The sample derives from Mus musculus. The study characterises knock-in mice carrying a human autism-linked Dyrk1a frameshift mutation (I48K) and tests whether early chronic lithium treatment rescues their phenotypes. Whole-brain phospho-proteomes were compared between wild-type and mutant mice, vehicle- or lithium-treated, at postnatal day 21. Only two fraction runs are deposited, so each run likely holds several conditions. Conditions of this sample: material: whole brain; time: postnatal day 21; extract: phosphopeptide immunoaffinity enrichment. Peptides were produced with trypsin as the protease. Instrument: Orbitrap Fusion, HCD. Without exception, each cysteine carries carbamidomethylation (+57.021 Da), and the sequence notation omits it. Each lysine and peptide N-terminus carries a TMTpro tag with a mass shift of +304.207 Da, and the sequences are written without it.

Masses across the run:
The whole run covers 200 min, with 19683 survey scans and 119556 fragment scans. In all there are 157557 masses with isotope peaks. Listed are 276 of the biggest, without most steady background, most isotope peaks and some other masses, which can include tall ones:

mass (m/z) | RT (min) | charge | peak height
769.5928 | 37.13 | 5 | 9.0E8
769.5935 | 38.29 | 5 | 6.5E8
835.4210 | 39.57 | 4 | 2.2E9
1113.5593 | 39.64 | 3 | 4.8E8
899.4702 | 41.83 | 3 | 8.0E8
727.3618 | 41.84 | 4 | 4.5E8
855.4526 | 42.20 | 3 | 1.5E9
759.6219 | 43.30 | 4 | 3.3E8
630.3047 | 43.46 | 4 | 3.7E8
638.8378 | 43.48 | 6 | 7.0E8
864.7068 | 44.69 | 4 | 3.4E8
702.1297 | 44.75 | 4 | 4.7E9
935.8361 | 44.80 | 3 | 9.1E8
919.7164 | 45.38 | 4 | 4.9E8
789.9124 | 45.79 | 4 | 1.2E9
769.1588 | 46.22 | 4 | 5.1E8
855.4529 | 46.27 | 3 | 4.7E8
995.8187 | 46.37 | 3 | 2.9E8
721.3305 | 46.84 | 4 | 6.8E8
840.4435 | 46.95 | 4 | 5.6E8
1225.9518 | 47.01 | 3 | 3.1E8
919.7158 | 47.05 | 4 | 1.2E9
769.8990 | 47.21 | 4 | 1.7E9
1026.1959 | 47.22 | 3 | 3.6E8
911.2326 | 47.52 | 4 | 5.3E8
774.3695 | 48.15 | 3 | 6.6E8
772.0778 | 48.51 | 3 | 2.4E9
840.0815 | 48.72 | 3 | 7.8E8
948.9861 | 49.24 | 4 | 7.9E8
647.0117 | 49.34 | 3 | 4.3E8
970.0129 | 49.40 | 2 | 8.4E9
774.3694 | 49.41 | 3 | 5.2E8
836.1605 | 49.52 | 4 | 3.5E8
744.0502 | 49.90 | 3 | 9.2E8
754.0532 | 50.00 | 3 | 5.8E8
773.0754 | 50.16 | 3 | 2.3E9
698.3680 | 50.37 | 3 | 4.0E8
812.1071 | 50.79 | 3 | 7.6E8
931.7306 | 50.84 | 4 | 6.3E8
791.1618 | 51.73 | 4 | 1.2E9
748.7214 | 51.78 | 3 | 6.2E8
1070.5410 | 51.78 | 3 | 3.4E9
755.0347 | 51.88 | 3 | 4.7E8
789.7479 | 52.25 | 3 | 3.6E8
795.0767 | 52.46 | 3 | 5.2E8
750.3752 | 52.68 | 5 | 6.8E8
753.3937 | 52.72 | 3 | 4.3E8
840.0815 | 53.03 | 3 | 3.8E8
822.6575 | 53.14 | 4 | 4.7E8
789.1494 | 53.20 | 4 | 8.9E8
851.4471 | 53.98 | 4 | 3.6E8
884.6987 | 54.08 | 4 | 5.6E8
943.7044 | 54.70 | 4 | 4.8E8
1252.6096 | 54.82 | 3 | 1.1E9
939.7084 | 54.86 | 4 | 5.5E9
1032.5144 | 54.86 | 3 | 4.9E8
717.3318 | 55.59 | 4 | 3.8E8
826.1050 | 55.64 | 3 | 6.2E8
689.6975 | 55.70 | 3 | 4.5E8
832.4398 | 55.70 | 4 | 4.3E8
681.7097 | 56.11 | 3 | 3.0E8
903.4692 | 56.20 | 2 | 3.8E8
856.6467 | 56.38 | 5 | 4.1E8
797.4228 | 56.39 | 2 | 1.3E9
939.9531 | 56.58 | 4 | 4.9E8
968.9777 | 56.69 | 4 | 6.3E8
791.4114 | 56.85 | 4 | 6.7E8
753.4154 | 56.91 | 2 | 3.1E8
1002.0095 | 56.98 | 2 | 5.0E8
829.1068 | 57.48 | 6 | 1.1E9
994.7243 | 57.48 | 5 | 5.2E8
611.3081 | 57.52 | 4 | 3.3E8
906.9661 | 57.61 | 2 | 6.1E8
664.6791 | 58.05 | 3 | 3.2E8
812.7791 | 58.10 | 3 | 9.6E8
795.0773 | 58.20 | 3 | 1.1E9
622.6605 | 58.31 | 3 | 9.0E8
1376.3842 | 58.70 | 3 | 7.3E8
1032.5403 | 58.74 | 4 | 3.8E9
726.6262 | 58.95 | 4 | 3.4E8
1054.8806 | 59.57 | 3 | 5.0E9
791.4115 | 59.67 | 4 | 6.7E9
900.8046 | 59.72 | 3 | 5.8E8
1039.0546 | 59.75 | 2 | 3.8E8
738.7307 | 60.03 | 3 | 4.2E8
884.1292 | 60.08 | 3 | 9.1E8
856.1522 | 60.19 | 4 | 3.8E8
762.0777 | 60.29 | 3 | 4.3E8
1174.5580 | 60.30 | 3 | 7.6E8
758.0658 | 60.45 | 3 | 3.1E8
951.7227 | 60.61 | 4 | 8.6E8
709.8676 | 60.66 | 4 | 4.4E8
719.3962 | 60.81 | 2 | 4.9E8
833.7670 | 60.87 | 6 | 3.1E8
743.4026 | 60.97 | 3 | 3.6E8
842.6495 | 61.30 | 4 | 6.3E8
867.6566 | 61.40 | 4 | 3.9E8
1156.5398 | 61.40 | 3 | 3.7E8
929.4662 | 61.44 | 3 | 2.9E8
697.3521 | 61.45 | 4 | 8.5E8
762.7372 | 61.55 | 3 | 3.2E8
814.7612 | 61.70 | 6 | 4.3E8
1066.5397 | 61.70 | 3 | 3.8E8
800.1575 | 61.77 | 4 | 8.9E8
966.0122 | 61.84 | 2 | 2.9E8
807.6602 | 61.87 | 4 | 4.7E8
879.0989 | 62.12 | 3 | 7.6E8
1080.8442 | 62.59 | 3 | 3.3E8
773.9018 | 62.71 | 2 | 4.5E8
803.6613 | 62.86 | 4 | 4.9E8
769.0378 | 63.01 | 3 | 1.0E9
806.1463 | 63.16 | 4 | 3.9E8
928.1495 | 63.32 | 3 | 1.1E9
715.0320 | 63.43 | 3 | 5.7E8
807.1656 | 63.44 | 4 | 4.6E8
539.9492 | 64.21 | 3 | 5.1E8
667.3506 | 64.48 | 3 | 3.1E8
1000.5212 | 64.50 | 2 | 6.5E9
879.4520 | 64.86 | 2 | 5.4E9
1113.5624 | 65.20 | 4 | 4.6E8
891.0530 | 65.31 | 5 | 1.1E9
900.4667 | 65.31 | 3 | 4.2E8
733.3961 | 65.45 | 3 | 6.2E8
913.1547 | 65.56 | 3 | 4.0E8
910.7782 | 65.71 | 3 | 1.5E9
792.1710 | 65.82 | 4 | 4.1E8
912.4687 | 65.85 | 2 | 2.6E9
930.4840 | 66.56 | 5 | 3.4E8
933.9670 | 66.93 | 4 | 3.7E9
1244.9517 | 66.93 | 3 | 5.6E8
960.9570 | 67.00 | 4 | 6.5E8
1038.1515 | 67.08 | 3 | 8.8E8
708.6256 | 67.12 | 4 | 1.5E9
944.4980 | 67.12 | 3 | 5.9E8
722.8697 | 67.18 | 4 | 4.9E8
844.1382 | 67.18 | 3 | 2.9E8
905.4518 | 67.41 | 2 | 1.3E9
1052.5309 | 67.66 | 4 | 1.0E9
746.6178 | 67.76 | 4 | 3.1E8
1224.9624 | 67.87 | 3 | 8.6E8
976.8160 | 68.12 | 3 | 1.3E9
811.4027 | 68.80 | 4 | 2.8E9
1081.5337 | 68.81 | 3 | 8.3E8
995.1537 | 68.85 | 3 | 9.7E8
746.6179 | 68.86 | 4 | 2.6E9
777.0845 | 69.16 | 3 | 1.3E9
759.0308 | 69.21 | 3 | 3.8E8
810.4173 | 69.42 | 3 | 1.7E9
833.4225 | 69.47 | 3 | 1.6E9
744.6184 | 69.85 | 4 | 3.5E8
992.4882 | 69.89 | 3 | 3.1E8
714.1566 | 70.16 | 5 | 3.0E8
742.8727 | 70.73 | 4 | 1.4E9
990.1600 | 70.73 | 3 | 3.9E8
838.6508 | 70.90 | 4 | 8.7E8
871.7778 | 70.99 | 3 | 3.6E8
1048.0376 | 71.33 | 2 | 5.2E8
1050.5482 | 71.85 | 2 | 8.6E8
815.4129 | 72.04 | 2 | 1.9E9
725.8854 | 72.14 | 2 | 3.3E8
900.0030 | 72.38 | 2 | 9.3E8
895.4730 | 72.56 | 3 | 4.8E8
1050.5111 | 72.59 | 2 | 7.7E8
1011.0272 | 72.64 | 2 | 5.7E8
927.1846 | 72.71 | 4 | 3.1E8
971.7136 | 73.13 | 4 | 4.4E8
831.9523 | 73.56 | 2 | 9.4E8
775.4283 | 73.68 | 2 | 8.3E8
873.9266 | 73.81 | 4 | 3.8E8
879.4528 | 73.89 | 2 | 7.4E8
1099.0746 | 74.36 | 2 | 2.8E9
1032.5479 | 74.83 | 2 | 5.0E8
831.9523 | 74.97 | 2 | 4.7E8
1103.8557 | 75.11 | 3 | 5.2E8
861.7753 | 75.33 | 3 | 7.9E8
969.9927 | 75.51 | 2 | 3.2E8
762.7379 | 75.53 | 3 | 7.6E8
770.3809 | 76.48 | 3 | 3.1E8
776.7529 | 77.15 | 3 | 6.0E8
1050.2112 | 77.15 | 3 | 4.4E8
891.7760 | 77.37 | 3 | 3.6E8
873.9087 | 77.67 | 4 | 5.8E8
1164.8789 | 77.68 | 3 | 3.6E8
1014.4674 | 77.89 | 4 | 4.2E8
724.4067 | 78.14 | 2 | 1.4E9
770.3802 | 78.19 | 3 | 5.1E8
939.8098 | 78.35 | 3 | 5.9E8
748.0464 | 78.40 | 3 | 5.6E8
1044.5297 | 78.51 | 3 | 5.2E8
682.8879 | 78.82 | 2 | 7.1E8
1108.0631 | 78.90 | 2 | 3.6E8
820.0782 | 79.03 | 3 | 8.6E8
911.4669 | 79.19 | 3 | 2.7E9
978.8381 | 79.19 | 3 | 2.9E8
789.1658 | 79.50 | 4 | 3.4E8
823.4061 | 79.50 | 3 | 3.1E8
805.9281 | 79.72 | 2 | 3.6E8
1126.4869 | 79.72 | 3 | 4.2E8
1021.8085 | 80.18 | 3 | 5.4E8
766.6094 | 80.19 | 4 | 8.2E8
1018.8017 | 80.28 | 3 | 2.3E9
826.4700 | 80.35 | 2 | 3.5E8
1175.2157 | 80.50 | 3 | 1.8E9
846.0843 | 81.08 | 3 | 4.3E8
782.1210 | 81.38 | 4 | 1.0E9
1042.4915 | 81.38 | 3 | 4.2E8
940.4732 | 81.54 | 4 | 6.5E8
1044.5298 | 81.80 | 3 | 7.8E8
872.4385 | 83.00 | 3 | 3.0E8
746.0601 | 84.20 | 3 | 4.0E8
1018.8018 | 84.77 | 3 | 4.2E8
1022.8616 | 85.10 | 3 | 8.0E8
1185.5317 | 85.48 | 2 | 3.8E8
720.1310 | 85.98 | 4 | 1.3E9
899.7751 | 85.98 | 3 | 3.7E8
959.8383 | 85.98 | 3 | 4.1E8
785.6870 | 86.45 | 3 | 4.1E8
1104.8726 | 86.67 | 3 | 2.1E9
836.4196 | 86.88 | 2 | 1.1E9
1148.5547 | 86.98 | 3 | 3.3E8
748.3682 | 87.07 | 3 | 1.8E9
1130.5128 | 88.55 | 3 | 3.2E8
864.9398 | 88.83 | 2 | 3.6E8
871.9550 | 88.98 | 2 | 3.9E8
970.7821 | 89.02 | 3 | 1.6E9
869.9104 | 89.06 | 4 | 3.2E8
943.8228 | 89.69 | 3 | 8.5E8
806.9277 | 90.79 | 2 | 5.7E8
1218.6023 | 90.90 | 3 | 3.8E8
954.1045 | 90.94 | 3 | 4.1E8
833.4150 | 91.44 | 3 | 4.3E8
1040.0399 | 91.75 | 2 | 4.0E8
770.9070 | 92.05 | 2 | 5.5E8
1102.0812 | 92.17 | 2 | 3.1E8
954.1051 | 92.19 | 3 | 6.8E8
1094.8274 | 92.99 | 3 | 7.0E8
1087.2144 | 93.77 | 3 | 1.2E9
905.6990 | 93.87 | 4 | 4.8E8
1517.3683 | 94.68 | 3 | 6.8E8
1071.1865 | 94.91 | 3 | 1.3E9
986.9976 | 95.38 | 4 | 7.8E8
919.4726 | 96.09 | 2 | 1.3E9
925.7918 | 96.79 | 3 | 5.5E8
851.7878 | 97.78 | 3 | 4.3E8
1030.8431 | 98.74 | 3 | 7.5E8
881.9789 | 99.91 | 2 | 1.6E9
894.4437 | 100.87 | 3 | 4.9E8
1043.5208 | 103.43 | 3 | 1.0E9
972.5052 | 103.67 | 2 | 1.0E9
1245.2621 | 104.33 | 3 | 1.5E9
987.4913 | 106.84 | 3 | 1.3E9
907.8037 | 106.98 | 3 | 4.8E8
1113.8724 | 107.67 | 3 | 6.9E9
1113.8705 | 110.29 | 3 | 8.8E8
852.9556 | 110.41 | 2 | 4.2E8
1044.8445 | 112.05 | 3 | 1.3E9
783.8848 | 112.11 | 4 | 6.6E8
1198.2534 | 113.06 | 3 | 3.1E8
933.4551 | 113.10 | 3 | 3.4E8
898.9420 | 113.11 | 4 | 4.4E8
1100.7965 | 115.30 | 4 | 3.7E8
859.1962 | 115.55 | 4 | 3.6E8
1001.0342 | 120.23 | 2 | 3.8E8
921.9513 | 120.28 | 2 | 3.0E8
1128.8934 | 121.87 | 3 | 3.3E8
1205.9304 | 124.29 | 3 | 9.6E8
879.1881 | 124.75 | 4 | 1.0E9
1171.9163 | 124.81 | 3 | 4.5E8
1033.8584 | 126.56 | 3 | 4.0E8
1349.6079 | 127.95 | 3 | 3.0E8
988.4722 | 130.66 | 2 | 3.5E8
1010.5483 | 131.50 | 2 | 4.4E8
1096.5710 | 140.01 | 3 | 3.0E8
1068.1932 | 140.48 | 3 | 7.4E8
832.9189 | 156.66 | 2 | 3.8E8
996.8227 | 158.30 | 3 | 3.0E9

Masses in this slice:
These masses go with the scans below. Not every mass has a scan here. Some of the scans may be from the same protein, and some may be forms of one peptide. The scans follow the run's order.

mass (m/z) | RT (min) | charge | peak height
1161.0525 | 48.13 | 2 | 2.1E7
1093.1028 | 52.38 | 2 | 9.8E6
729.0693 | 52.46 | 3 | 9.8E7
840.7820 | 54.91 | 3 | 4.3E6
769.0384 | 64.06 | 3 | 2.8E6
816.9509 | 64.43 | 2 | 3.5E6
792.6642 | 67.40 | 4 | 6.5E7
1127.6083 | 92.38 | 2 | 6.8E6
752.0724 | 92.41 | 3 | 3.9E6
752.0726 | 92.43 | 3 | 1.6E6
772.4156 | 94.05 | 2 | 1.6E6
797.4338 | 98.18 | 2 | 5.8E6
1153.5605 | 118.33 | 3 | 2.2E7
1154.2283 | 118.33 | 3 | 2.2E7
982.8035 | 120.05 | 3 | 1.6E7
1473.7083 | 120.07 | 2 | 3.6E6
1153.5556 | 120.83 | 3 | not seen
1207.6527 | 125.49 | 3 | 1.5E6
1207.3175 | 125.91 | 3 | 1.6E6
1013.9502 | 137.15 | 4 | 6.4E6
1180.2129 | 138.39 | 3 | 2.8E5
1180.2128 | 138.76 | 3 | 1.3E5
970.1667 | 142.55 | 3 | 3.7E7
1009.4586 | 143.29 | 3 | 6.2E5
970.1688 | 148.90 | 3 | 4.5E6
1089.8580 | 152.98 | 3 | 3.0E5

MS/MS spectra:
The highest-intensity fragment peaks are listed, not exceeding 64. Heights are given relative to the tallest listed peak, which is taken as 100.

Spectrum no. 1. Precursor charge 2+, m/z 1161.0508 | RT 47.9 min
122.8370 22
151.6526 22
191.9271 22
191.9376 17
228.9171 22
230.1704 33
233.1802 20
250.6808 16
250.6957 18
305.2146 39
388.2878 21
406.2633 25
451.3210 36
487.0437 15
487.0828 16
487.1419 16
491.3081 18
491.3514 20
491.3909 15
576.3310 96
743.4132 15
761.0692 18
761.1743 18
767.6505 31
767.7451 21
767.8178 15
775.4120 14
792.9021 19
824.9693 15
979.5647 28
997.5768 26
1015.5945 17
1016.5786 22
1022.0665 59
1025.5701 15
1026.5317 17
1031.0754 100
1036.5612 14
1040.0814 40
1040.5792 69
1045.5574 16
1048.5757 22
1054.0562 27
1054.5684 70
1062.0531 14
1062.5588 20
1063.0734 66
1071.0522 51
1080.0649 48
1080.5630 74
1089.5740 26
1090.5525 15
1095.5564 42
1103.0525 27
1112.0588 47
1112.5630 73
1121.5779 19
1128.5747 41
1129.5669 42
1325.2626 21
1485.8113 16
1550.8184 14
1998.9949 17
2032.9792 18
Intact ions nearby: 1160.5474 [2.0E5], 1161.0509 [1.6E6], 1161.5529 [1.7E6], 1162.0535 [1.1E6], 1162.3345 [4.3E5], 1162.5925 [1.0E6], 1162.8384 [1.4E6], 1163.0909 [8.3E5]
Annotation:
451.3210,y1
1128.5747,y8
406.2633,b1
1026.5317,b6
775.4120,y12-H3PO4++
576.3310,b3-H3PO4
1095.5564,b7-H3PO4
1112.0588,prec-H3PO4++
305.2146,tag ion
1112.5630,prec-H3PO4++ isotope
Leading candidate: TST[+79.9663]PVRS[+79.9663]PGGSTMM[+15.9949]K
ID confidence: 0.45
Also possible: TST[+79.9663]PVRS[+79.9663]PGGSTM[+15.9949]MK (0.35); TS[+79.9663]TPVRS[+79.9663]PGGSTM[+15.9949]MK (0.05)

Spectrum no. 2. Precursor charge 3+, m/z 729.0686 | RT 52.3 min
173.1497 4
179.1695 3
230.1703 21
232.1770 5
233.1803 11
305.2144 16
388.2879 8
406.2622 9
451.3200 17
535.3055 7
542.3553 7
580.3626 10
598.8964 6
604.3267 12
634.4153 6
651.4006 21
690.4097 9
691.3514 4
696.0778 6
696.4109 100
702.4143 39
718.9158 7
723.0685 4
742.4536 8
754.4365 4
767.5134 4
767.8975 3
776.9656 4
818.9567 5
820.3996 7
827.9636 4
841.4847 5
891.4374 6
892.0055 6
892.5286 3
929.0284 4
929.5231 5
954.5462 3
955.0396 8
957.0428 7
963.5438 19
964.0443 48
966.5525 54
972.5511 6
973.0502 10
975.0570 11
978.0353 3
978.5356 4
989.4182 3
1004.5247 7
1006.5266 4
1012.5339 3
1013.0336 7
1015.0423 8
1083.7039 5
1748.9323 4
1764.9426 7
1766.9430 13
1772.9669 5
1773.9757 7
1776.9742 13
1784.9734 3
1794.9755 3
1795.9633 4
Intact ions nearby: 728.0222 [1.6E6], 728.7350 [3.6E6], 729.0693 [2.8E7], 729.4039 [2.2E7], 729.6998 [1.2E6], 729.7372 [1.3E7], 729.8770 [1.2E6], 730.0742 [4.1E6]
Annotation:
451.3200,y1
580.3626,y2
651.4006,y3
1083.7039,y4
542.3553,y4++
598.8964,y5++
634.4153,y6++
742.4536,y8++
406.2622,b1
535.3055,b2
989.4182,b6
767.8975,b8++
776.9656,y9-H3PO4++
841.4847,y10-H3PO4++
604.3267,b3-H3PO4
820.3996,b5-H3PO4
891.4374,b6-H3PO4
1004.5247,b7-H3PO4
718.9158,b8-H3PO4++
754.4365,b9-H3PO4++
818.9567,b10-H3PO4++
696.4109,prec-H3PO4+++
723.0685,prec-H2O+++
305.2144,tag ion
Leading candidate: TES[+79.9663]SEALKAEK
ID confidence: 0.95

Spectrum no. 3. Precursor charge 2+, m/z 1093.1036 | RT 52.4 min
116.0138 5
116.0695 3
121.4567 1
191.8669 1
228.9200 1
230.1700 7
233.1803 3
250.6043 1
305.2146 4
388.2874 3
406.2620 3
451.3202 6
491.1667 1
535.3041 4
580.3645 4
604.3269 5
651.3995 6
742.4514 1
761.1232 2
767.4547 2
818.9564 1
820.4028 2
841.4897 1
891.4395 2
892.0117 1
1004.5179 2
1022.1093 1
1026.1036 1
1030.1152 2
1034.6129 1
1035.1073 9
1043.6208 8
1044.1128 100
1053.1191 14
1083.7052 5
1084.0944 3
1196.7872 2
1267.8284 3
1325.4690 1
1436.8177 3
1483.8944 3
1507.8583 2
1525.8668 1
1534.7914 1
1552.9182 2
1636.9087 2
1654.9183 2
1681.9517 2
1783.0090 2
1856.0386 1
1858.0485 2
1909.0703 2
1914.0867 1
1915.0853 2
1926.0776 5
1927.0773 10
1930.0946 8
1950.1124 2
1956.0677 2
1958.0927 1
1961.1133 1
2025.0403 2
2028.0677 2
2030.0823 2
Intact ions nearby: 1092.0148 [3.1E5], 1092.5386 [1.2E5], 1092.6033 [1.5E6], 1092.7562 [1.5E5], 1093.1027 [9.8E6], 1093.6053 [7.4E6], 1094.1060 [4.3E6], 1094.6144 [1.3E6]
Same neutral mass as scan 2, in a different charge state and at about the same time. The peaks in common include scan 2's b1, b2, y1, y2, y3, y4 and y8++.
Annotation:
451.3202,y1
580.3645,y2
651.3995,y3
1083.7052,y4
1196.7872,y5
1267.8284,y6
1483.8944,y8
742.4514,y8++
406.2620,b1
535.3041,b2
1534.7914,b8
1552.9182,y9-H3PO4
1681.9517,y10-H3PO4
841.4897,y10-H3PO4++
604.3269,b3-H3PO4
820.4028,b5-H3PO4
891.4395,b6-H3PO4
1004.5179,b7-H3PO4
1436.8177,b8-H3PO4
1507.8583,b9-H3PO4
1636.9087,b10-H3PO4
818.9564,b10-H3PO4++
1044.1128,prec-H3PO4++
1084.0944,prec-H2O++
305.2146,tag ion
Leading candidate: TES[+79.9663]SEALKAEK
ID confidence: 0.99

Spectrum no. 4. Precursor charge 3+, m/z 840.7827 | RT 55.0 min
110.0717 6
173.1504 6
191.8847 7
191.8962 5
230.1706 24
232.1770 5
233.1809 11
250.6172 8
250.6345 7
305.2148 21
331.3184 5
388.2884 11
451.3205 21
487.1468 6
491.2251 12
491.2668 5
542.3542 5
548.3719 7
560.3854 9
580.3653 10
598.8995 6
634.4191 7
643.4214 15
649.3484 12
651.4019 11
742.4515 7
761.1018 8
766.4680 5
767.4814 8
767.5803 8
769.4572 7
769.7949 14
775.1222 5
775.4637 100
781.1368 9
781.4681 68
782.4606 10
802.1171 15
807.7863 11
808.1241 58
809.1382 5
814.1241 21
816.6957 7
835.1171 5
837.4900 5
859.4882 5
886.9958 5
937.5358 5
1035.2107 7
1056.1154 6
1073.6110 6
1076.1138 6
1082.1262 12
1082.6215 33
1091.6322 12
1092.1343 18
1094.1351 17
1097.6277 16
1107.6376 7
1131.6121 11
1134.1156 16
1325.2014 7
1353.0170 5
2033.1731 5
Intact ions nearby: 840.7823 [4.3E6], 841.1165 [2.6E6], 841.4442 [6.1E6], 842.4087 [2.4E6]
Annotation:
451.3205,y1
580.3653,y2
651.4019,y3
542.3542,y4++
598.8995,y5++
634.4191,y6++
742.4515,y8++
560.3854,b2
643.4214,b3-H3PO4
808.1241,prec-H3PO4+++
835.1171,prec-NH3+++
305.2148,tag ion
Leading candidate: VRT[+79.9663]ES[+79.9663]SEALKAEK
ID confidence: 0.40
Also possible: VRTES[+79.9663]S[+79.9663]EALKAEK (0.30); VRT[+79.9663]ESS[+79.9663]EALKAEK (0.25)

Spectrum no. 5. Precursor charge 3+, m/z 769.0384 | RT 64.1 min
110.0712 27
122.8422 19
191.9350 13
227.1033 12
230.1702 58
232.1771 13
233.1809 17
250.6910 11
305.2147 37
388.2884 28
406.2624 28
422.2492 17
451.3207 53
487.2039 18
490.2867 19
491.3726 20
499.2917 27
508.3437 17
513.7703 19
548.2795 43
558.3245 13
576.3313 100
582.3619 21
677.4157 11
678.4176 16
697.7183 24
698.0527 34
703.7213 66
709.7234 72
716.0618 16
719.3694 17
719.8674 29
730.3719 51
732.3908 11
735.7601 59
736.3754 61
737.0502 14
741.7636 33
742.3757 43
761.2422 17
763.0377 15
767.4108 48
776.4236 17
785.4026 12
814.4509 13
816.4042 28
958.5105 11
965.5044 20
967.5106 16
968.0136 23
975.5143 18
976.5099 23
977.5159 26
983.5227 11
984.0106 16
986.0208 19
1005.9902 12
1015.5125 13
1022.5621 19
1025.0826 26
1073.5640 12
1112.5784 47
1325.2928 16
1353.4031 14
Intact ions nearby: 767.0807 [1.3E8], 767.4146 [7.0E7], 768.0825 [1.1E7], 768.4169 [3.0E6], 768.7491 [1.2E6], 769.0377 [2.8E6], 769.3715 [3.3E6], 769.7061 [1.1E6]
Annotation:
451.3207,y1
582.3619,y2
814.4509,y4
958.5105,y6
1112.5784,y8
816.4042,y12++
406.2624,b1
513.7703,b6++
767.4108,y12-H3PO4++
576.3313,b3-H3PO4
548.2795,b7-H3PO4++
736.3754,prec-H3PO4+++
763.0377,prec-H2O+++
305.2147,tag ion
Leading candidate: TST[+79.9663]PVRS[+79.9663]PGGSTMMK
ID confidence: 0.80
Also possible: TS[+79.9663]TPVRS[+79.9663]PGGSTMMK (0.20)

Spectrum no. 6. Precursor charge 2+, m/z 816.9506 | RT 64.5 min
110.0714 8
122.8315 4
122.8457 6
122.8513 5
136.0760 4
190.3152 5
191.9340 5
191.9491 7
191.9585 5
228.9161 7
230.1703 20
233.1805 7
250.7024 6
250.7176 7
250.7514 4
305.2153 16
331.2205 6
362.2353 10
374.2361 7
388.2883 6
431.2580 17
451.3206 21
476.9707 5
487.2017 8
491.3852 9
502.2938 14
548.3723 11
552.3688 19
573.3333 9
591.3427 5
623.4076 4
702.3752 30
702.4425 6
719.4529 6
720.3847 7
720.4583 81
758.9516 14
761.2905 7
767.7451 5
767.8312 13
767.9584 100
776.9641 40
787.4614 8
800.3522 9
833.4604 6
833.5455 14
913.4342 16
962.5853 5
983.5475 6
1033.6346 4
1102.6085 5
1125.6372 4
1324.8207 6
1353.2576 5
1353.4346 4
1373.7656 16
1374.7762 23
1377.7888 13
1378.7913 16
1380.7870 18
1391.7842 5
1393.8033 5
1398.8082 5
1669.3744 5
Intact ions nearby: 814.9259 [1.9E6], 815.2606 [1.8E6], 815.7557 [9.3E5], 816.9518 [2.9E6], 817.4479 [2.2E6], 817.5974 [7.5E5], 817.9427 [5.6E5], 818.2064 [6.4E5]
Annotation:
451.3206,y1
552.3688,y2
623.4076,y3
720.4583,y4
833.5455,y5
962.5853,y6
362.2353,b1
800.3522,b5
913.4342,b6
702.4425,y4-H2O
431.2580,b2-H3PO4
502.2938,b3-H3PO4
573.3333,b4-H3PO4
702.3752,b5-H3PO4
983.5475,b8-H3PO4
767.9584,prec-H3PO4++
305.2153,tag ion
Leading candidate: GS[+79.9663]AAELPATK
ID confidence: 0.99

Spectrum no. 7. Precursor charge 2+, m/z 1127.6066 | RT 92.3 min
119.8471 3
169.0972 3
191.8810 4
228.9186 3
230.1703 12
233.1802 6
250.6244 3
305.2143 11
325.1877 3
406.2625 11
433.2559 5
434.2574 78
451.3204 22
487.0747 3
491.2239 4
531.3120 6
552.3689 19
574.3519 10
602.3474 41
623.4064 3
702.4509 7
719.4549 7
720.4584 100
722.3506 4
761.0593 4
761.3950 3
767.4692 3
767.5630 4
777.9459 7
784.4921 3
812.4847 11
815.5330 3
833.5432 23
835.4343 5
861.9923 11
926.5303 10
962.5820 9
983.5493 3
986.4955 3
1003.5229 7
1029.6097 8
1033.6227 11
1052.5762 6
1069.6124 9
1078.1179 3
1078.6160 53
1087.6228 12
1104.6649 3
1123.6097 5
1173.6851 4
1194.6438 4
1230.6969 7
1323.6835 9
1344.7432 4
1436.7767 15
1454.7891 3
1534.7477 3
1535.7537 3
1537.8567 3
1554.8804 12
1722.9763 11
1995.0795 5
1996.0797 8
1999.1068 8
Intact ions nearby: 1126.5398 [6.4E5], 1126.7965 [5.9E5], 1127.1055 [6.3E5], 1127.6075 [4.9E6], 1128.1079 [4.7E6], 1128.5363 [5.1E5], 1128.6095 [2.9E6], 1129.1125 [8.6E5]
Relative to scan 6, the neutral mass is about 621.31 Da heavier. Shared peaks include that scan's y1, y2, y3, y4, y5 and y6. Moved by the same mass: that scan's b1 to 983.5493 (b7 here), b6 to 1534.7477 (b12 here).
Annotation:
451.3204,y1
552.3689,y2
623.4064,y3
720.4584,y4
833.5432,y5
962.5820,y6
1033.6227,y7
1104.6649,y8
434.2574,b1
531.3120,b2
602.3474,b3
812.4847,b5
926.5303,b6
983.5493,b7
1534.7477,b12
702.4509,y4-H2O
815.5330,y5-H2O
1173.6851,y9-H3PO4
1230.6969,y10-H3PO4
1344.7432,y11-H3PO4
1554.8804,y13-H3PO4
777.9459,y13-H3PO4++
1722.9763,y15-H3PO4
861.9923,y15-H3PO4++
1052.5762,b8-H3PO4
1123.6097,b9-H3PO4
1194.6438,b10-H3PO4
1323.6835,b11-H3PO4
1436.7767,b12-H3PO4
406.2625,a1
574.3519,a3
784.4921,a5
1078.6160,prec-H3PO4++
169.0972,internal PA
325.1877,internal PLN
305.2143,tag ion
1535.7537,b12 isotope
Leading candidate: EPAPLNGS[+79.9663]AAELPATK
ID confidence: 0.99

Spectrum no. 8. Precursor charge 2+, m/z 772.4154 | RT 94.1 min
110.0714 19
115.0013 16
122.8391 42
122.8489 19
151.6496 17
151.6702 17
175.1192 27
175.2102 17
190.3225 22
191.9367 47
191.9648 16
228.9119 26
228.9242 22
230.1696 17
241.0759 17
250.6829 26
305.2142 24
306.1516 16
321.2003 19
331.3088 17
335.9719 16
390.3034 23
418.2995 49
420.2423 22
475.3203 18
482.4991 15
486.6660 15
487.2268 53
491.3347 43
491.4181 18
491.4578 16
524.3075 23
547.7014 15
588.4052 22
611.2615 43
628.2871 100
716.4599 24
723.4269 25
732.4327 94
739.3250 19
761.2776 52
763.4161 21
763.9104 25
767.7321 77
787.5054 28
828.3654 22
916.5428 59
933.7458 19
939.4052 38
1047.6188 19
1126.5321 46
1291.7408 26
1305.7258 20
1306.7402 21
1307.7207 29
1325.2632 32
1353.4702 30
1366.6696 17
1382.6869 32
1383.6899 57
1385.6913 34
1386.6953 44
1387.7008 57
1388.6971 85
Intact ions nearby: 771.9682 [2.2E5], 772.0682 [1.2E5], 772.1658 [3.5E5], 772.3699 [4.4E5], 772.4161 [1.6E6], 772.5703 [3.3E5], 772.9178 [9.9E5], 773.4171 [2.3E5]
Annotation:
175.1192,y1
628.2871,y4
828.3654,y6
1126.5321,y9
418.2995,b1
475.3203,b2
588.4052,b3
716.4599,b4
787.5054,b5
916.5428,b6
611.2615,y4-NH3
739.3250,y5-H2O
939.4052,y7-NH3
390.3034,a1
723.4269,prec-H3PO4++
763.4161,prec-H2O++
305.2142,tag ion
Leading candidate: LGIQAEPLY[+79.9663]R
ID confidence: 0.99

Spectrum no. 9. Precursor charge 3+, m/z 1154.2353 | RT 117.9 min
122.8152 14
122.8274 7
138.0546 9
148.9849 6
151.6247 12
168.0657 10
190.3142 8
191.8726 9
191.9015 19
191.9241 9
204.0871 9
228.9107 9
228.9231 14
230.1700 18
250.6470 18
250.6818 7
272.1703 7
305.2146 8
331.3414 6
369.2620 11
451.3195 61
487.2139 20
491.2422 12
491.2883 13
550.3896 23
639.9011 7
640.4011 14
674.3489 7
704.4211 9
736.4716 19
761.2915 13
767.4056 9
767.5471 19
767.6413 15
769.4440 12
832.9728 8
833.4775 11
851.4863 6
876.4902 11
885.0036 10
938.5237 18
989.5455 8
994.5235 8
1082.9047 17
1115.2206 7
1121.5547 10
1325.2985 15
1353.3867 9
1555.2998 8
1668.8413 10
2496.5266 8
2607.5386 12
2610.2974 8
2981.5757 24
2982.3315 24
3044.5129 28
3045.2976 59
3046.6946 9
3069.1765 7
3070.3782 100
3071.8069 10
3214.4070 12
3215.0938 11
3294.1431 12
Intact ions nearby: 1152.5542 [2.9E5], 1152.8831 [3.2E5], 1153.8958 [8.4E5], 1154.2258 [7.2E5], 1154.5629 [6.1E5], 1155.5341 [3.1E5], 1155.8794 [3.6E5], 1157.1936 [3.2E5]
Annotation:
451.3195,y1
550.3896,y2
736.4716,y3
851.4863,y4
938.5237,y5
369.2620,b1++
639.9011,b6++
704.4211,b7++
832.9728,b9++
876.4902,b10++
833.4775,y4-H2O
305.2146,tag ion
640.4011,b6++ isotope
Leading candidate: KVAELEEEQSQGS[+79.9663]S[+79.9663]SYSDWVK selected as M+2
ID confidence: 0.20
Also possible: KVAELEEEQSQGSS[+79.9663]S[+79.9663]YSDWVK selected as M+2 (0.20); KVAELEEEQSQGS[+79.9663]SS[+79.9663]YSDWVK selected as M+2 (0.20); KVAELEEEQSQGSS[+79.9663]SY[+79.9663]SDWVK selected as M+2 (0.10)

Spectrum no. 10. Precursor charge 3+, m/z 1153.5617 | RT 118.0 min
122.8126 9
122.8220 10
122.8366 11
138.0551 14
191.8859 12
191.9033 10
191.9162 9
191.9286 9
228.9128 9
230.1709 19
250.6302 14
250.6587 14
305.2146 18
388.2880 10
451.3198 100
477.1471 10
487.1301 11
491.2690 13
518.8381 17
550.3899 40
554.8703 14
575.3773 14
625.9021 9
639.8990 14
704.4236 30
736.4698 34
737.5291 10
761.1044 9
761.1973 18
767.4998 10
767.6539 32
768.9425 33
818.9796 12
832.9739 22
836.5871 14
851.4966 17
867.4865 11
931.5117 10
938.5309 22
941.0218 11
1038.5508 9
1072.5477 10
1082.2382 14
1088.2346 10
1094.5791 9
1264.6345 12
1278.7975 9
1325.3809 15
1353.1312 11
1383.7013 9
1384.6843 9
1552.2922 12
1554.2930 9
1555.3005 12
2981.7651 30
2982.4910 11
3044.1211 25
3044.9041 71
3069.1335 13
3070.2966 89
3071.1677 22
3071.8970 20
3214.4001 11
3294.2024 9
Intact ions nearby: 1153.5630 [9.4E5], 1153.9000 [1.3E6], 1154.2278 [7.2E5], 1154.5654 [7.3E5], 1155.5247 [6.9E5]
Annotation:
451.3198,y1
550.3899,y2
736.4698,y3
851.4966,y4
938.5309,y5
836.5871,b2
518.8381,b4++
575.3773,b5++
1278.7975,b6
639.8990,b6++
704.4236,b7++
768.9425,b8++
832.9739,b9++
867.4865,b10-H3PO4++
931.5117,b11-H3PO4++
305.2146,tag ion
Leading candidate: KVAELEEEQS[+79.9663]QGSS[+79.9663]SYSDWVK
ID confidence: 0.30
Also possible: KVAELEEEQS[+79.9663]QGSSS[+79.9663]YSDWVK (0.25); KVAELEEEQS[+79.9663]QGS[+79.9663]SSYSDWVK (0.25); KVAELEEEQS[+79.9663]QGSSSY[+79.9663]SDWVK (0.20)

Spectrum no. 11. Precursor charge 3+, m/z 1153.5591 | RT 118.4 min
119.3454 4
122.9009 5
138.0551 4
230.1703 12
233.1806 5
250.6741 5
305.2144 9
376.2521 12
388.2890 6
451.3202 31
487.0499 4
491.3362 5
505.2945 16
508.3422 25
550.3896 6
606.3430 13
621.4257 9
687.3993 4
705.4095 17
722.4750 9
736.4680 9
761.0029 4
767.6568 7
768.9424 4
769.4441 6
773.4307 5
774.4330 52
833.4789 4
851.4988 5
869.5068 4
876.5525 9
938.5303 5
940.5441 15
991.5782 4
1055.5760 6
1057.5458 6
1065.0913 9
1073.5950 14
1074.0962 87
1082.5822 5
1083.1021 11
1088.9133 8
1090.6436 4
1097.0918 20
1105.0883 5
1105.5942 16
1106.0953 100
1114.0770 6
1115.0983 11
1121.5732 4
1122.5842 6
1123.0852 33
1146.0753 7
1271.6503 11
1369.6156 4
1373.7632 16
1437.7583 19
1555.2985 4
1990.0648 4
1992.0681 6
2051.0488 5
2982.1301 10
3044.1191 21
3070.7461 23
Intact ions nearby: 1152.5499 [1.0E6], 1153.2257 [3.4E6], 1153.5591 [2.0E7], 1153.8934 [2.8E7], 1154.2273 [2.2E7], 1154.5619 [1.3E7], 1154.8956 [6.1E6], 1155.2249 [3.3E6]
Annotation:
451.3202,y1
550.3896,y2
736.4680,y3
851.4988,y4
938.5303,y5
768.9424,b8++
833.4789,y4-H2O
305.2144,tag ion
769.4441,b8++ isotope
Leading candidate: KVAELEEEQSQGS[+79.9663]S[+79.9663]SYSDWVK
ID confidence: 0.15
Also possible: KVAELEEEQSQGSS[+79.9663]S[+79.9663]YSDWVK (0.15); KVAELEEEQSQGS[+79.9663]SS[+79.9663]YSDWVK (0.10); KVAELEEEQS[+79.9663]QGSS[+79.9663]SYSDWVK (0.10)

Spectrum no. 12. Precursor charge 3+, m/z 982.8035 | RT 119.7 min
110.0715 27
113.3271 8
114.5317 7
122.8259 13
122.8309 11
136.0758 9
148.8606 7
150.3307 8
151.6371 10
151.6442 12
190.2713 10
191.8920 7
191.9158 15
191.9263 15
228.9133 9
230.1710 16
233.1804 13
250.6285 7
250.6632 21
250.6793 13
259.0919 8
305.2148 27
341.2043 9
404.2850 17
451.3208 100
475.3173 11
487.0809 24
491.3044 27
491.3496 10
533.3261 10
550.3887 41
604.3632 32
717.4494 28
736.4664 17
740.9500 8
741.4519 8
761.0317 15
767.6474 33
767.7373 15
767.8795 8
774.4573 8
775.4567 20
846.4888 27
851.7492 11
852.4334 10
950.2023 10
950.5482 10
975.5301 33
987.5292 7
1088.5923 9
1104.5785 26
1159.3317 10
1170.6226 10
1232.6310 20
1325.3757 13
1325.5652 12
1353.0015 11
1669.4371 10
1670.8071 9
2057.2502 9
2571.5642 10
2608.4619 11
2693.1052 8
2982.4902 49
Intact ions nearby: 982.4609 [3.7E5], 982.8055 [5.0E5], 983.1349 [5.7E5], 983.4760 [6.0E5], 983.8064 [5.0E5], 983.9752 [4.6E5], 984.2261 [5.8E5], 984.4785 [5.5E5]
Annotation:
451.3208,y1
550.3887,y2
736.4664,y3
404.2850,b1
475.3173,b2
604.3632,b3
717.4494,b4
846.4888,b5
975.5301,b6
1104.5785,b7
1232.6310,b8
1170.6226,y7-H3PO4
136.0758,imm(Y)
305.2148,tag ion
Leading candidate: VAELEEEQSQGSSSYS[+79.9663]DWVK
ID confidence: 0.45
Also possible: VAELEEEQSQGSSS[+79.9663]YSDWVK (0.30); VAELEEEQSQGSS[+79.9663]SYSDWVK (0.10); VAELEEEQSQGS[+79.9663]SSYSDWVK (0.10)

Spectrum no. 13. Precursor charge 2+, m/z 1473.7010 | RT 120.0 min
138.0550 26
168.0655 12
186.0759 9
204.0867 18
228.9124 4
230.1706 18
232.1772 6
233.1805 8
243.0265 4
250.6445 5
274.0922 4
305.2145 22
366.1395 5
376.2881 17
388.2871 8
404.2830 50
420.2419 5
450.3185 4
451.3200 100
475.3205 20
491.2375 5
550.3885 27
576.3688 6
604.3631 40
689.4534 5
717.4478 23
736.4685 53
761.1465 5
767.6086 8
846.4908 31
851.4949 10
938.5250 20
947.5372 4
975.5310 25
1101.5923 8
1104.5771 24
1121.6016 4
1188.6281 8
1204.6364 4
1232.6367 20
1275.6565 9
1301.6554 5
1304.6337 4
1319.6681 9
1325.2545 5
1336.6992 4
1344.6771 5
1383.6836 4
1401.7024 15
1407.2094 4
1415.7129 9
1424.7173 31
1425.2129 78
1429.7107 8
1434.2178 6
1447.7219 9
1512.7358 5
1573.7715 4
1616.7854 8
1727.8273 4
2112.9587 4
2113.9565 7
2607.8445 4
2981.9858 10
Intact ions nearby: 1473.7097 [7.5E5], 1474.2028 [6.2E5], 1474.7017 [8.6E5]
Annotation:
451.3200,y1
550.3885,y2
736.4685,y3
851.4949,y4
938.5250,y5
1101.5923,y6
1188.6281,y7
1275.6565,y8
404.2830,b1
475.3205,b2
604.3631,b3
717.4478,b4
846.4908,b5
975.5310,b6
1104.5771,b7
1232.6367,b8
1319.6681,b9
1447.7219,b10
1344.6771,y9-H3PO4
1401.7024,y10-H3PO4
1616.7854,y12-H3PO4
1301.6554,b9-H2O
1429.7107,b10-H2O
1573.7715,b12-H3PO4
2112.9587,b17-H3PO4
376.2881,a1
576.3688,a3
689.4534,a4
947.5372,a6
1204.6364,a8
1424.7173,prec-H3PO4++
305.2145,tag ion
1425.2129,prec-H3PO4++ isotope
2113.9565,b17-H3PO4 isotope
Leading candidate: VAELEEEQSQGS[+79.9663]SSYSDWVK
ID confidence: 0.98

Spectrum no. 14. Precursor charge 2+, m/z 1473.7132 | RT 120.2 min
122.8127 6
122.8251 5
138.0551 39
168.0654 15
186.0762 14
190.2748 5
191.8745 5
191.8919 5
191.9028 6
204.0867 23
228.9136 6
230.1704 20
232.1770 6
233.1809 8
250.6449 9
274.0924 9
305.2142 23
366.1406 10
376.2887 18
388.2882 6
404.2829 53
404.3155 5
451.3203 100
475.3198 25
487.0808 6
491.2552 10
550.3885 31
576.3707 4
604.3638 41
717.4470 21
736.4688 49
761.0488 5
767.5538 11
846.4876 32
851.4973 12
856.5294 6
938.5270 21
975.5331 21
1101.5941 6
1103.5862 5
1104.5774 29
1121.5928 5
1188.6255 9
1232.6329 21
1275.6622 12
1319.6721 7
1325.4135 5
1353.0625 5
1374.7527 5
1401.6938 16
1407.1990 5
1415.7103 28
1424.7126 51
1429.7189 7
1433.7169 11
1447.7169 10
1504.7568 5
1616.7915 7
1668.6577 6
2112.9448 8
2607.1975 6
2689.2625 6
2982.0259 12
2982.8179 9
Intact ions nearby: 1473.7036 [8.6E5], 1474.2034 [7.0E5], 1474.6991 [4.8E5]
Same precursor as scan 13 and at about the same time. The peaks in common include that scan's y1, y2, y3, y4, y5, y6, y7 and y8.
Annotation:
451.3203,y1
550.3885,y2
736.4688,y3
851.4973,y4
938.5270,y5
1101.5941,y6
1188.6255,y7
1275.6622,y8
404.2829,b1
475.3198,b2
604.3638,b3
717.4470,b4
846.4876,b5
975.5331,b6
1104.5774,b7
1232.6329,b8
1319.6721,b9
1447.7169,b10
1504.7568,b11
1401.6938,y10-H3PO4
1616.7915,y12-H3PO4
1429.7189,b10-H2O
2112.9448,b17-H3PO4
376.2887,a1
576.3707,a3
1424.7126,prec-H3PO4++
305.2142,tag ion
Leading candidate: VAELEEEQSQGS[+79.9663]SSYSDWVK
ID confidence: 0.85
Also possible: VAELEEEQSQGSS[+79.9663]SYSDWVK (0.05)

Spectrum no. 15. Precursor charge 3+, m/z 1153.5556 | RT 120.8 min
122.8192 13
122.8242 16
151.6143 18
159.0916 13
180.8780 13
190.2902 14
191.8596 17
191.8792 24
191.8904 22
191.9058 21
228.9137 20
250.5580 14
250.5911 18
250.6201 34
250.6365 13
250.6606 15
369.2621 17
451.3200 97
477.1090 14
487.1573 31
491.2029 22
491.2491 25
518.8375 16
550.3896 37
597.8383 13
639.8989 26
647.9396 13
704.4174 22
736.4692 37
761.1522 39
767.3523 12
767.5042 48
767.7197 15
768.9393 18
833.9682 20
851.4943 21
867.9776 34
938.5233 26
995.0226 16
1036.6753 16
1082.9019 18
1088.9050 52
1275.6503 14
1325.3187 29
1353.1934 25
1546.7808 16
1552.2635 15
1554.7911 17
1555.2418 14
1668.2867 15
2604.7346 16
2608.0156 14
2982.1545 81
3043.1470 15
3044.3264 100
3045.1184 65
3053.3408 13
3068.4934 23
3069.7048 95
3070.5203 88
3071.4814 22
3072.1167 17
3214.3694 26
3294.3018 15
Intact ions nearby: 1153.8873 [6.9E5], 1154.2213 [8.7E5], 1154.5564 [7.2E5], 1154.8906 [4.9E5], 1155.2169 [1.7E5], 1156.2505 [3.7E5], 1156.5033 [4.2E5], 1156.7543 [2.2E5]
Against scan 14, this peptide measures about 512.23 Da heavier. Recurring here: scan 14's y1, y2, y3, y4, y5 and y8.
Annotation:
451.3200,y1
550.3896,y2
736.4692,y3
851.4943,y4
938.5233,y5
1275.6503,y8
369.2621,b1++
1036.6753,b4
518.8375,b4++
639.8989,b6++
704.4174,b7++
768.9393,b8++
159.0916,imm(W)
Leading candidate: KVAELEEEQS[+79.9663]QGS[+79.9663]SSYSDWVK
ID confidence: 0.70

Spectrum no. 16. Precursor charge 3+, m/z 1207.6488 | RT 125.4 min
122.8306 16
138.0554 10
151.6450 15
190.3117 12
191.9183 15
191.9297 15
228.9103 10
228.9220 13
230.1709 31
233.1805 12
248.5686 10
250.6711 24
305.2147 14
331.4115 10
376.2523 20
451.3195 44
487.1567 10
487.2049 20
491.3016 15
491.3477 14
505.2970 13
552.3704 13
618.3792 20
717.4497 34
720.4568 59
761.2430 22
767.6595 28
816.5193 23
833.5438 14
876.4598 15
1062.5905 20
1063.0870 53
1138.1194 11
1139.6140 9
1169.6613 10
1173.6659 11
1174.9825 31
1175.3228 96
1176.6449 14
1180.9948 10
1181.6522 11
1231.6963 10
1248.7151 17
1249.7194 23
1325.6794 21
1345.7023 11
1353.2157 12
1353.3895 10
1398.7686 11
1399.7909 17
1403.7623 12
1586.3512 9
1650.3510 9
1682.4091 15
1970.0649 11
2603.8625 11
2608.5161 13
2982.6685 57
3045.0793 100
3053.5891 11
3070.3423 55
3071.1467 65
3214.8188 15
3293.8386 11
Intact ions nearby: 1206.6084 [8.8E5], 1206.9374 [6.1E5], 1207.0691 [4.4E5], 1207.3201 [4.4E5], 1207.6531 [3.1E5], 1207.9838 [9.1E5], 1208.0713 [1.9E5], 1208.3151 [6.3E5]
Annotation:
451.3195,y1
552.3704,y2
720.4568,y4
833.5438,y5
1248.7151,y10
1062.5905,y18++
376.2523,b1
505.2970,b2
618.3792,b3
717.4497,b4
816.5193,b5
1173.6659,b8
1231.6963,y10-NH3
1139.6140,y20-H3PO4++
1398.7686,b11-H3PO4
305.2147,tag ion
1063.0870,y18++ isotope
1249.7194,y10 isotope
Leading candidate: AELVVIEDAAT[+79.9663]PREPAPLN[+0.9840]GSAAELPATK selected as M+1
ID confidence: 0.85

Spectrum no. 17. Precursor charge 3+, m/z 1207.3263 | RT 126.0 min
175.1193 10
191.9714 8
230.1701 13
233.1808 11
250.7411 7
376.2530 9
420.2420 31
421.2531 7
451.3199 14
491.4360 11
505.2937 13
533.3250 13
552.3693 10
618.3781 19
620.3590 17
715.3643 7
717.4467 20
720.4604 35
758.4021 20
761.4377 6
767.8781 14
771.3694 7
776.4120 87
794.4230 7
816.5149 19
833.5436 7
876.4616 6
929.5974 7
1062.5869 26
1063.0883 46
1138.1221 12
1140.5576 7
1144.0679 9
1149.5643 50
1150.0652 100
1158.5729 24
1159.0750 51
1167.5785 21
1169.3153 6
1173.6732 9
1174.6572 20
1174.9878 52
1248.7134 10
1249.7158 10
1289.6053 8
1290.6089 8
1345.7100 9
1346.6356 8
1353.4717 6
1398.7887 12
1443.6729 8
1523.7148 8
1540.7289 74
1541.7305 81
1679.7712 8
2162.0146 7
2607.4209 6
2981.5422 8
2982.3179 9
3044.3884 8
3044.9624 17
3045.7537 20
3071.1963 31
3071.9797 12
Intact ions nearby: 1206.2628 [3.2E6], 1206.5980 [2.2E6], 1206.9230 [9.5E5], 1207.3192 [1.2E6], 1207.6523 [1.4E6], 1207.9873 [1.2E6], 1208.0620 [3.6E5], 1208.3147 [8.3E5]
Annotation:
451.3199,y1
552.3693,y2
720.4604,y4
833.5436,y5
1248.7134,y10
376.2530,b1
505.2937,b2
618.3781,b3
717.4467,b4
816.5149,b5
929.5974,b6
1173.6732,b8
1174.6572,y9-NH3
1398.7887,b11-H3PO4
1249.7158,y10 isotope
Leading candidate: AELVVIEDAAT[+79.9663]PREPAPLNGSAAELPATK selected as M+1
ID confidence: 0.90

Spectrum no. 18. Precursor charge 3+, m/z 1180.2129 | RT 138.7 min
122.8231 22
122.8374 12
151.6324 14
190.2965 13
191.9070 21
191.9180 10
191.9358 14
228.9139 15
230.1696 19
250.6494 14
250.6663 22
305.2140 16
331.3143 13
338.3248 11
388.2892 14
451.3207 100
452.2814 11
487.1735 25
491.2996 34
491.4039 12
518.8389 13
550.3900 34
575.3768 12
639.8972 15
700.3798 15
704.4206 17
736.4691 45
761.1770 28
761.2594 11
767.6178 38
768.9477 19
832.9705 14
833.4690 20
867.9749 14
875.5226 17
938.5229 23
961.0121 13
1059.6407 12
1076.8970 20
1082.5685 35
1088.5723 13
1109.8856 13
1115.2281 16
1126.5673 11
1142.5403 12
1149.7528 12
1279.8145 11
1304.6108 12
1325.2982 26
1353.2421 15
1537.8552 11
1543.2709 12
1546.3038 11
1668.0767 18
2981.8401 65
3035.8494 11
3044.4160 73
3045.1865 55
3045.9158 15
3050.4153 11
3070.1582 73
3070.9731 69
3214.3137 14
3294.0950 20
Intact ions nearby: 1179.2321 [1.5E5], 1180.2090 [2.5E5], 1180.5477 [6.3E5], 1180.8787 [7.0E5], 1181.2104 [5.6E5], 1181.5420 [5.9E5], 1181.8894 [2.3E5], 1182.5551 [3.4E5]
Annotation:
451.3207,y1
550.3900,y2
736.4691,y3
938.5229,y5
518.8389,b4++
1149.7528,b5
575.3768,b5++
639.8972,b6++
704.4206,b7++
768.9477,b8++
832.9705,b9++
867.9749,b10-NH3++
305.2140,tag ion
833.4690,b9++ isotope
Leading candidate: KVAELEEEQSQGS[+79.9663]S[+79.9663]S[+79.9663]YSDWVK
ID confidence: 0.20
Also possible: KVAELEEEQSQGS[+79.9663]S[+79.9663]SY[+79.9663]SDWVK (0.10); KVAELEEEQS[+79.9663]QGSS[+79.9663]S[+79.9663]YSDWVK (0.10); KVAELEEEQSQGSS[+79.9663]S[+79.9663]Y[+79.9663]SDWVK (0.10)

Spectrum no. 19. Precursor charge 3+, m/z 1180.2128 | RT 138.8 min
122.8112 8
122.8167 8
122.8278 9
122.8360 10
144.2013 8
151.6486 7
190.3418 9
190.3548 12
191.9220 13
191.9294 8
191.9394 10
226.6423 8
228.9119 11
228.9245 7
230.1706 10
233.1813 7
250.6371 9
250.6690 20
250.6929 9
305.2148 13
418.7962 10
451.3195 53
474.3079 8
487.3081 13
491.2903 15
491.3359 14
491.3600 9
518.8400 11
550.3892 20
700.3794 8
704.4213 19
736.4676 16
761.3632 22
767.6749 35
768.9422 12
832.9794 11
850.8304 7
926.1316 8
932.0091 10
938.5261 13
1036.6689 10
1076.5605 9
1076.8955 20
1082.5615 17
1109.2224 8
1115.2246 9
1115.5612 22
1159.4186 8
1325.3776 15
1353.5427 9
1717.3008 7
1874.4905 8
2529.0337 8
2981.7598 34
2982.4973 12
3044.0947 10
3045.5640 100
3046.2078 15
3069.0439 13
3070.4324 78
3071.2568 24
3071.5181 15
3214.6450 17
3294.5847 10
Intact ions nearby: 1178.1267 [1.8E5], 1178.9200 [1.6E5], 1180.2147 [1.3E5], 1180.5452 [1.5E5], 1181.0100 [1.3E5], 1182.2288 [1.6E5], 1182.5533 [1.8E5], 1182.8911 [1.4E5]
Annotation:
451.3195,y1
550.3892,y2
736.4676,y3
938.5261,y5
418.7962,b2++
1036.6689,b4
518.8400,b4++
704.4213,b7++
768.9422,b8++
832.9794,b9++
932.0091,b11-NH3++
305.2148,tag ion
Leading candidate: KVAELEEEQSQGS[+79.9663]S[+79.9663]S[+79.9663]YSDWVK
ID confidence: 0.20
Also possible: KVAELEEEQSQGS[+79.9663]S[+79.9663]SY[+79.9663]SDWVK (0.10); KVAELEEEQS[+79.9663]QGSS[+79.9663]S[+79.9663]YSDWVK (0.10); KVAELEEEQS[+79.9663]QGS[+79.9663]S[+79.9663]SYSDWVK (0.10)

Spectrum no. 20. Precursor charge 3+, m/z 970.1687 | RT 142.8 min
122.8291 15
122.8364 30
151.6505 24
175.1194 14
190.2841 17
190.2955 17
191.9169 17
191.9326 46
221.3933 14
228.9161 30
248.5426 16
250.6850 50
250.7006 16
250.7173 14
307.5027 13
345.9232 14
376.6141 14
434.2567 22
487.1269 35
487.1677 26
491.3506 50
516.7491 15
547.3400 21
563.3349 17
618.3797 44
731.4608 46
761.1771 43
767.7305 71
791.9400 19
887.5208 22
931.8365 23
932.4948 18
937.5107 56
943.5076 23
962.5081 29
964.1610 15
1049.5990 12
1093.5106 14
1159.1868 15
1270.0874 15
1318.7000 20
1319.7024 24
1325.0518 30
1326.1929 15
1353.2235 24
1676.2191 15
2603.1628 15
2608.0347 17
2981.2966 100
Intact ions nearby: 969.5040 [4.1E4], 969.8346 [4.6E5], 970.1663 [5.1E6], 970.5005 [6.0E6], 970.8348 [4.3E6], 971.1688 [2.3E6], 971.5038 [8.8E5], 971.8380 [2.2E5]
Annotation:
175.1194,y1
563.3349,y6++
791.9400,y10++
962.5081,y13++
434.2567,b1
547.3400,b2
618.3797,b3
731.4608,b4
887.5208,b6-H3PO4
1318.7000,b18-H3PO4++
937.5107,prec-H3PO4+++
964.1610,prec-H2O+++
Leading candidate: ELALSS[+79.9663]PEDLTQDFEELKR
ID confidence: 0.75
Also possible: ELALS[+79.9663]SPEDLTQDFEELKR (0.10)

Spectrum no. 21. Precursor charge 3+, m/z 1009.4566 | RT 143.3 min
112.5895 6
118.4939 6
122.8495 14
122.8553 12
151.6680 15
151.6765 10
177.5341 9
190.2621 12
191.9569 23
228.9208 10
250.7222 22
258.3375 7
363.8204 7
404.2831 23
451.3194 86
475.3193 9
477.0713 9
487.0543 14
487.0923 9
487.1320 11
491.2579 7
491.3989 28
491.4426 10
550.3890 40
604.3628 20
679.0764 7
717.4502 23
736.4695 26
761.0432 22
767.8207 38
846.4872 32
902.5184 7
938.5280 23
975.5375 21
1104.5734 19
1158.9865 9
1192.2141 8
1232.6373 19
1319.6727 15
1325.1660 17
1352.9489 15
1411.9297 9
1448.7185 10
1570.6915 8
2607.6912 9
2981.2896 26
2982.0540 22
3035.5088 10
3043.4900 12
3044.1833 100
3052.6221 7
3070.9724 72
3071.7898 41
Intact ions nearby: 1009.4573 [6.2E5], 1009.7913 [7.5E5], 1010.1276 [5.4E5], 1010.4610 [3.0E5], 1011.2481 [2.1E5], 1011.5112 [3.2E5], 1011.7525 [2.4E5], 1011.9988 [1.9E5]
Annotation:
451.3194,y1
550.3890,y2
736.4695,y3
938.5280,y5
404.2831,b1
475.3193,b2
604.3628,b3
717.4502,b4
846.4872,b5
975.5375,b6
1104.5734,b7
1232.6373,b8
1319.6727,b9
Leading candidate: VAELEEEQSQGS[+79.9663]S[+79.9663]SYSDWVK
ID confidence: 0.20
Also possible: VAELEEEQSQGSS[+79.9663]S[+79.9663]YSDWVK (0.20); VAELEEEQSQGS[+79.9663]SS[+79.9663]YSDWVK (0.20); VAELEEEQSQGSS[+79.9663]SY[+79.9663]SDWVK (0.10)

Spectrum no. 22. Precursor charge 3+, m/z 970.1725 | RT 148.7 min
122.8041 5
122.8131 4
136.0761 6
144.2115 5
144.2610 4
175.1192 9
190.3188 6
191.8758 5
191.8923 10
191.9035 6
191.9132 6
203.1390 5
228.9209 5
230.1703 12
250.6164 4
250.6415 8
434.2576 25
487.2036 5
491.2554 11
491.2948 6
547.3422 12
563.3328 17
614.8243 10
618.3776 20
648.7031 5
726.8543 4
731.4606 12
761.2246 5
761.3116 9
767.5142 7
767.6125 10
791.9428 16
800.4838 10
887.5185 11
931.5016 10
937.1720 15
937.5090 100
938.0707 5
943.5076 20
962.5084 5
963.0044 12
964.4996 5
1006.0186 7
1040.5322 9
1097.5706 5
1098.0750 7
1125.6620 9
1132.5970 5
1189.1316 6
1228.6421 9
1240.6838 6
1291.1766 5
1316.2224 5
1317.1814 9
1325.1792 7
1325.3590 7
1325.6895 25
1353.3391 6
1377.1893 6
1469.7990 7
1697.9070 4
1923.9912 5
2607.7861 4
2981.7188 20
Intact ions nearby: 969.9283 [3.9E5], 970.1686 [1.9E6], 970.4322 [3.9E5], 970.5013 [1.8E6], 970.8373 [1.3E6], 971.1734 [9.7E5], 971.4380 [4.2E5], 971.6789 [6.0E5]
Annotation:
175.1192,y1
1125.6620,y6
563.3328,y6++
1240.6838,y7
1469.7990,y9
791.9428,y10++
1697.9070,y11
1923.9912,y13
962.5084,y13++
1006.0186,y14++
434.2576,b1
547.3422,b2
618.3776,b3
731.4606,b4
1040.5322,y15-H3PO4++
1132.5970,y17-H3PO4++
1189.1316,y18-H3PO4++
800.4838,b5-H3PO4
887.5185,b6-H3PO4
1228.6421,b9-H3PO4
937.5090,prec-H3PO4+++
964.4996,prec-NH3+++
Leading candidate: ELALS[+79.9663]SPEDLTQDFEELKR
ID confidence: 0.75
Also possible: ELALSS[+79.9663]PEDLTQDFEELKR (0.25)

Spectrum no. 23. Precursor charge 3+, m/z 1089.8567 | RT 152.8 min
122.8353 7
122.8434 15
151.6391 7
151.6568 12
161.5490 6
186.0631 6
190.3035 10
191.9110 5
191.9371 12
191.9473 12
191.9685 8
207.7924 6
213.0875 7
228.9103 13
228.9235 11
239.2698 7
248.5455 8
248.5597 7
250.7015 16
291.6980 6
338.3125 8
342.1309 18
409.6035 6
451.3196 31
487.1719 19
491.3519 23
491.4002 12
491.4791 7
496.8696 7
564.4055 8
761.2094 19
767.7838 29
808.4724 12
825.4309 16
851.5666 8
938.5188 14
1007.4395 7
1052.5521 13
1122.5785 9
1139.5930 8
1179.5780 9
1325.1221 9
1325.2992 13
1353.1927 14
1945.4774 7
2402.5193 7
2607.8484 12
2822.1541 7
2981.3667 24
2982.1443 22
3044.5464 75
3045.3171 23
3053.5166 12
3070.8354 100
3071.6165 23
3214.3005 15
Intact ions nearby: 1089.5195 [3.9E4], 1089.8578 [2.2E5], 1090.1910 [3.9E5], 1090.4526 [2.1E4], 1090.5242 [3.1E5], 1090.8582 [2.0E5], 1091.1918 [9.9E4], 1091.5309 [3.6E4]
Annotation:
451.3196,y1
564.4055,y2
808.4724,y4
825.4309,b4
938.5188,b5
1052.5521,b6
1139.5930,b7
1007.4395,y14-H2O++
1122.5785,b7-NH3
Leading candidate: LDEYLNSPLPDEIDENS[+79.9663]MEDIK
ID confidence: 0.85

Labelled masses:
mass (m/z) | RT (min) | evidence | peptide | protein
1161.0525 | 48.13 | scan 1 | TST[+79.9663]PVRS[+79.9663]PGGSTMM[+15.9949]K (site uncertain) | Palm
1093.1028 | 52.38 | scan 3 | TES[+79.9663]SEALKAEK | Map1a
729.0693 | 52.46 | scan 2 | TES[+79.9663]SEALKAEK | Map1a
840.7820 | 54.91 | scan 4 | VRT[+79.9663]ES[+79.9663]SEALKAEK (site uncertain) | Map1a
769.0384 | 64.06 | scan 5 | TST[+79.9663]PVRS[+79.9663]PGGSTMMK (site uncertain) | Palm
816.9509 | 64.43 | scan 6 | GS[+79.9663]AAELPATK | Palm
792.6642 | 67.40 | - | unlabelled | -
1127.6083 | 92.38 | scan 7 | EPAPLNGS[+79.9663]AAELPATK | Palm
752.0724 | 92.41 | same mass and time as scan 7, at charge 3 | EPAPLNGS[+79.9663]AAELPATK | Palm
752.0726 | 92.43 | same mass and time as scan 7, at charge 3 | EPAPLNGS[+79.9663]AAELPATK | Palm
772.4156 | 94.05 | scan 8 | LGIQAEPLY[+79.9663]R | Map1a
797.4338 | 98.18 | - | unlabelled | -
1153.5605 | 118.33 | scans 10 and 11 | KVAELEEEQS[+79.9663]QGSS[+79.9663]SYSDWVK (site uncertain) | Map1a
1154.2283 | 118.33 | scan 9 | KVAELEEEQSQGS[+79.9663]S[+79.9663]SYSDWVK selected as M+2 (only a guess) | Map1a, if the peptide is right
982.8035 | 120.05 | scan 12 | VAELEEEQSQGSSSYS[+79.9663]DWVK (site uncertain) | Map1a
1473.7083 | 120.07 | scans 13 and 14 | VAELEEEQSQGS[+79.9663]SSYSDWVK | Map1a
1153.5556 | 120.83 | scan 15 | KVAELEEEQS[+79.9663]QGS[+79.9663]SSYSDWVK (uncertain) | Map1a, if the peptide is right
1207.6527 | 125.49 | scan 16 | AELVVIEDAAT[+79.9663]PREPAPLN[+0.9840]GSAAELPATK selected as M+1 | Palm
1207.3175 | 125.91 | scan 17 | AELVVIEDAAT[+79.9663]PREPAPLNGSAAELPATK selected as M+1 | Palm
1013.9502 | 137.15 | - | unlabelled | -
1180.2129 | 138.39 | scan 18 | KVAELEEEQSQGS[+79.9663]S[+79.9663]S[+79.9663]YSDWVK (only a guess) | Map1a, if the peptide is right
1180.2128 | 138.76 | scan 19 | KVAELEEEQSQGS[+79.9663]S[+79.9663]S[+79.9663]YSDWVK (only a guess) | Map1a, if the peptide is right
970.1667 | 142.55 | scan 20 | ELALSS[+79.9663]PEDLTQDFEELKR (site uncertain) | Map1a
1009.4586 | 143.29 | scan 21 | VAELEEEQSQGS[+79.9663]S[+79.9663]SYSDWVK (only a guess) | Map1a, if the peptide is right
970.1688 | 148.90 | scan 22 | ELALS[+79.9663]SPEDLTQDFEELKR (site uncertain) | Map1a
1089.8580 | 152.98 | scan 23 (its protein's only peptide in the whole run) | LDEYLNSPLPDEIDENS[+79.9663]MEDIK | Clic4 (rests on one peptide)

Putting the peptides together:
- Scans 1, 5, 6, 7, 16 and 17: 4 peptides of Paralemmin-1 (Palm, Q9Z0P4). These scans cover residues 151-165 and 325-353 of its 383 residues.
- Scans 2, 3, 4, 8, 10, 12, 13, 14, 20 and 22: 6 peptides of Microtubule-associated protein 1A (Map1a, Q9QYR6). These scans cover residues 105-125, 169-178, 380-392 and 522-540 of its 2776 residues. Scans 9, 11, 15, 18, 19 and 21 may belong here too.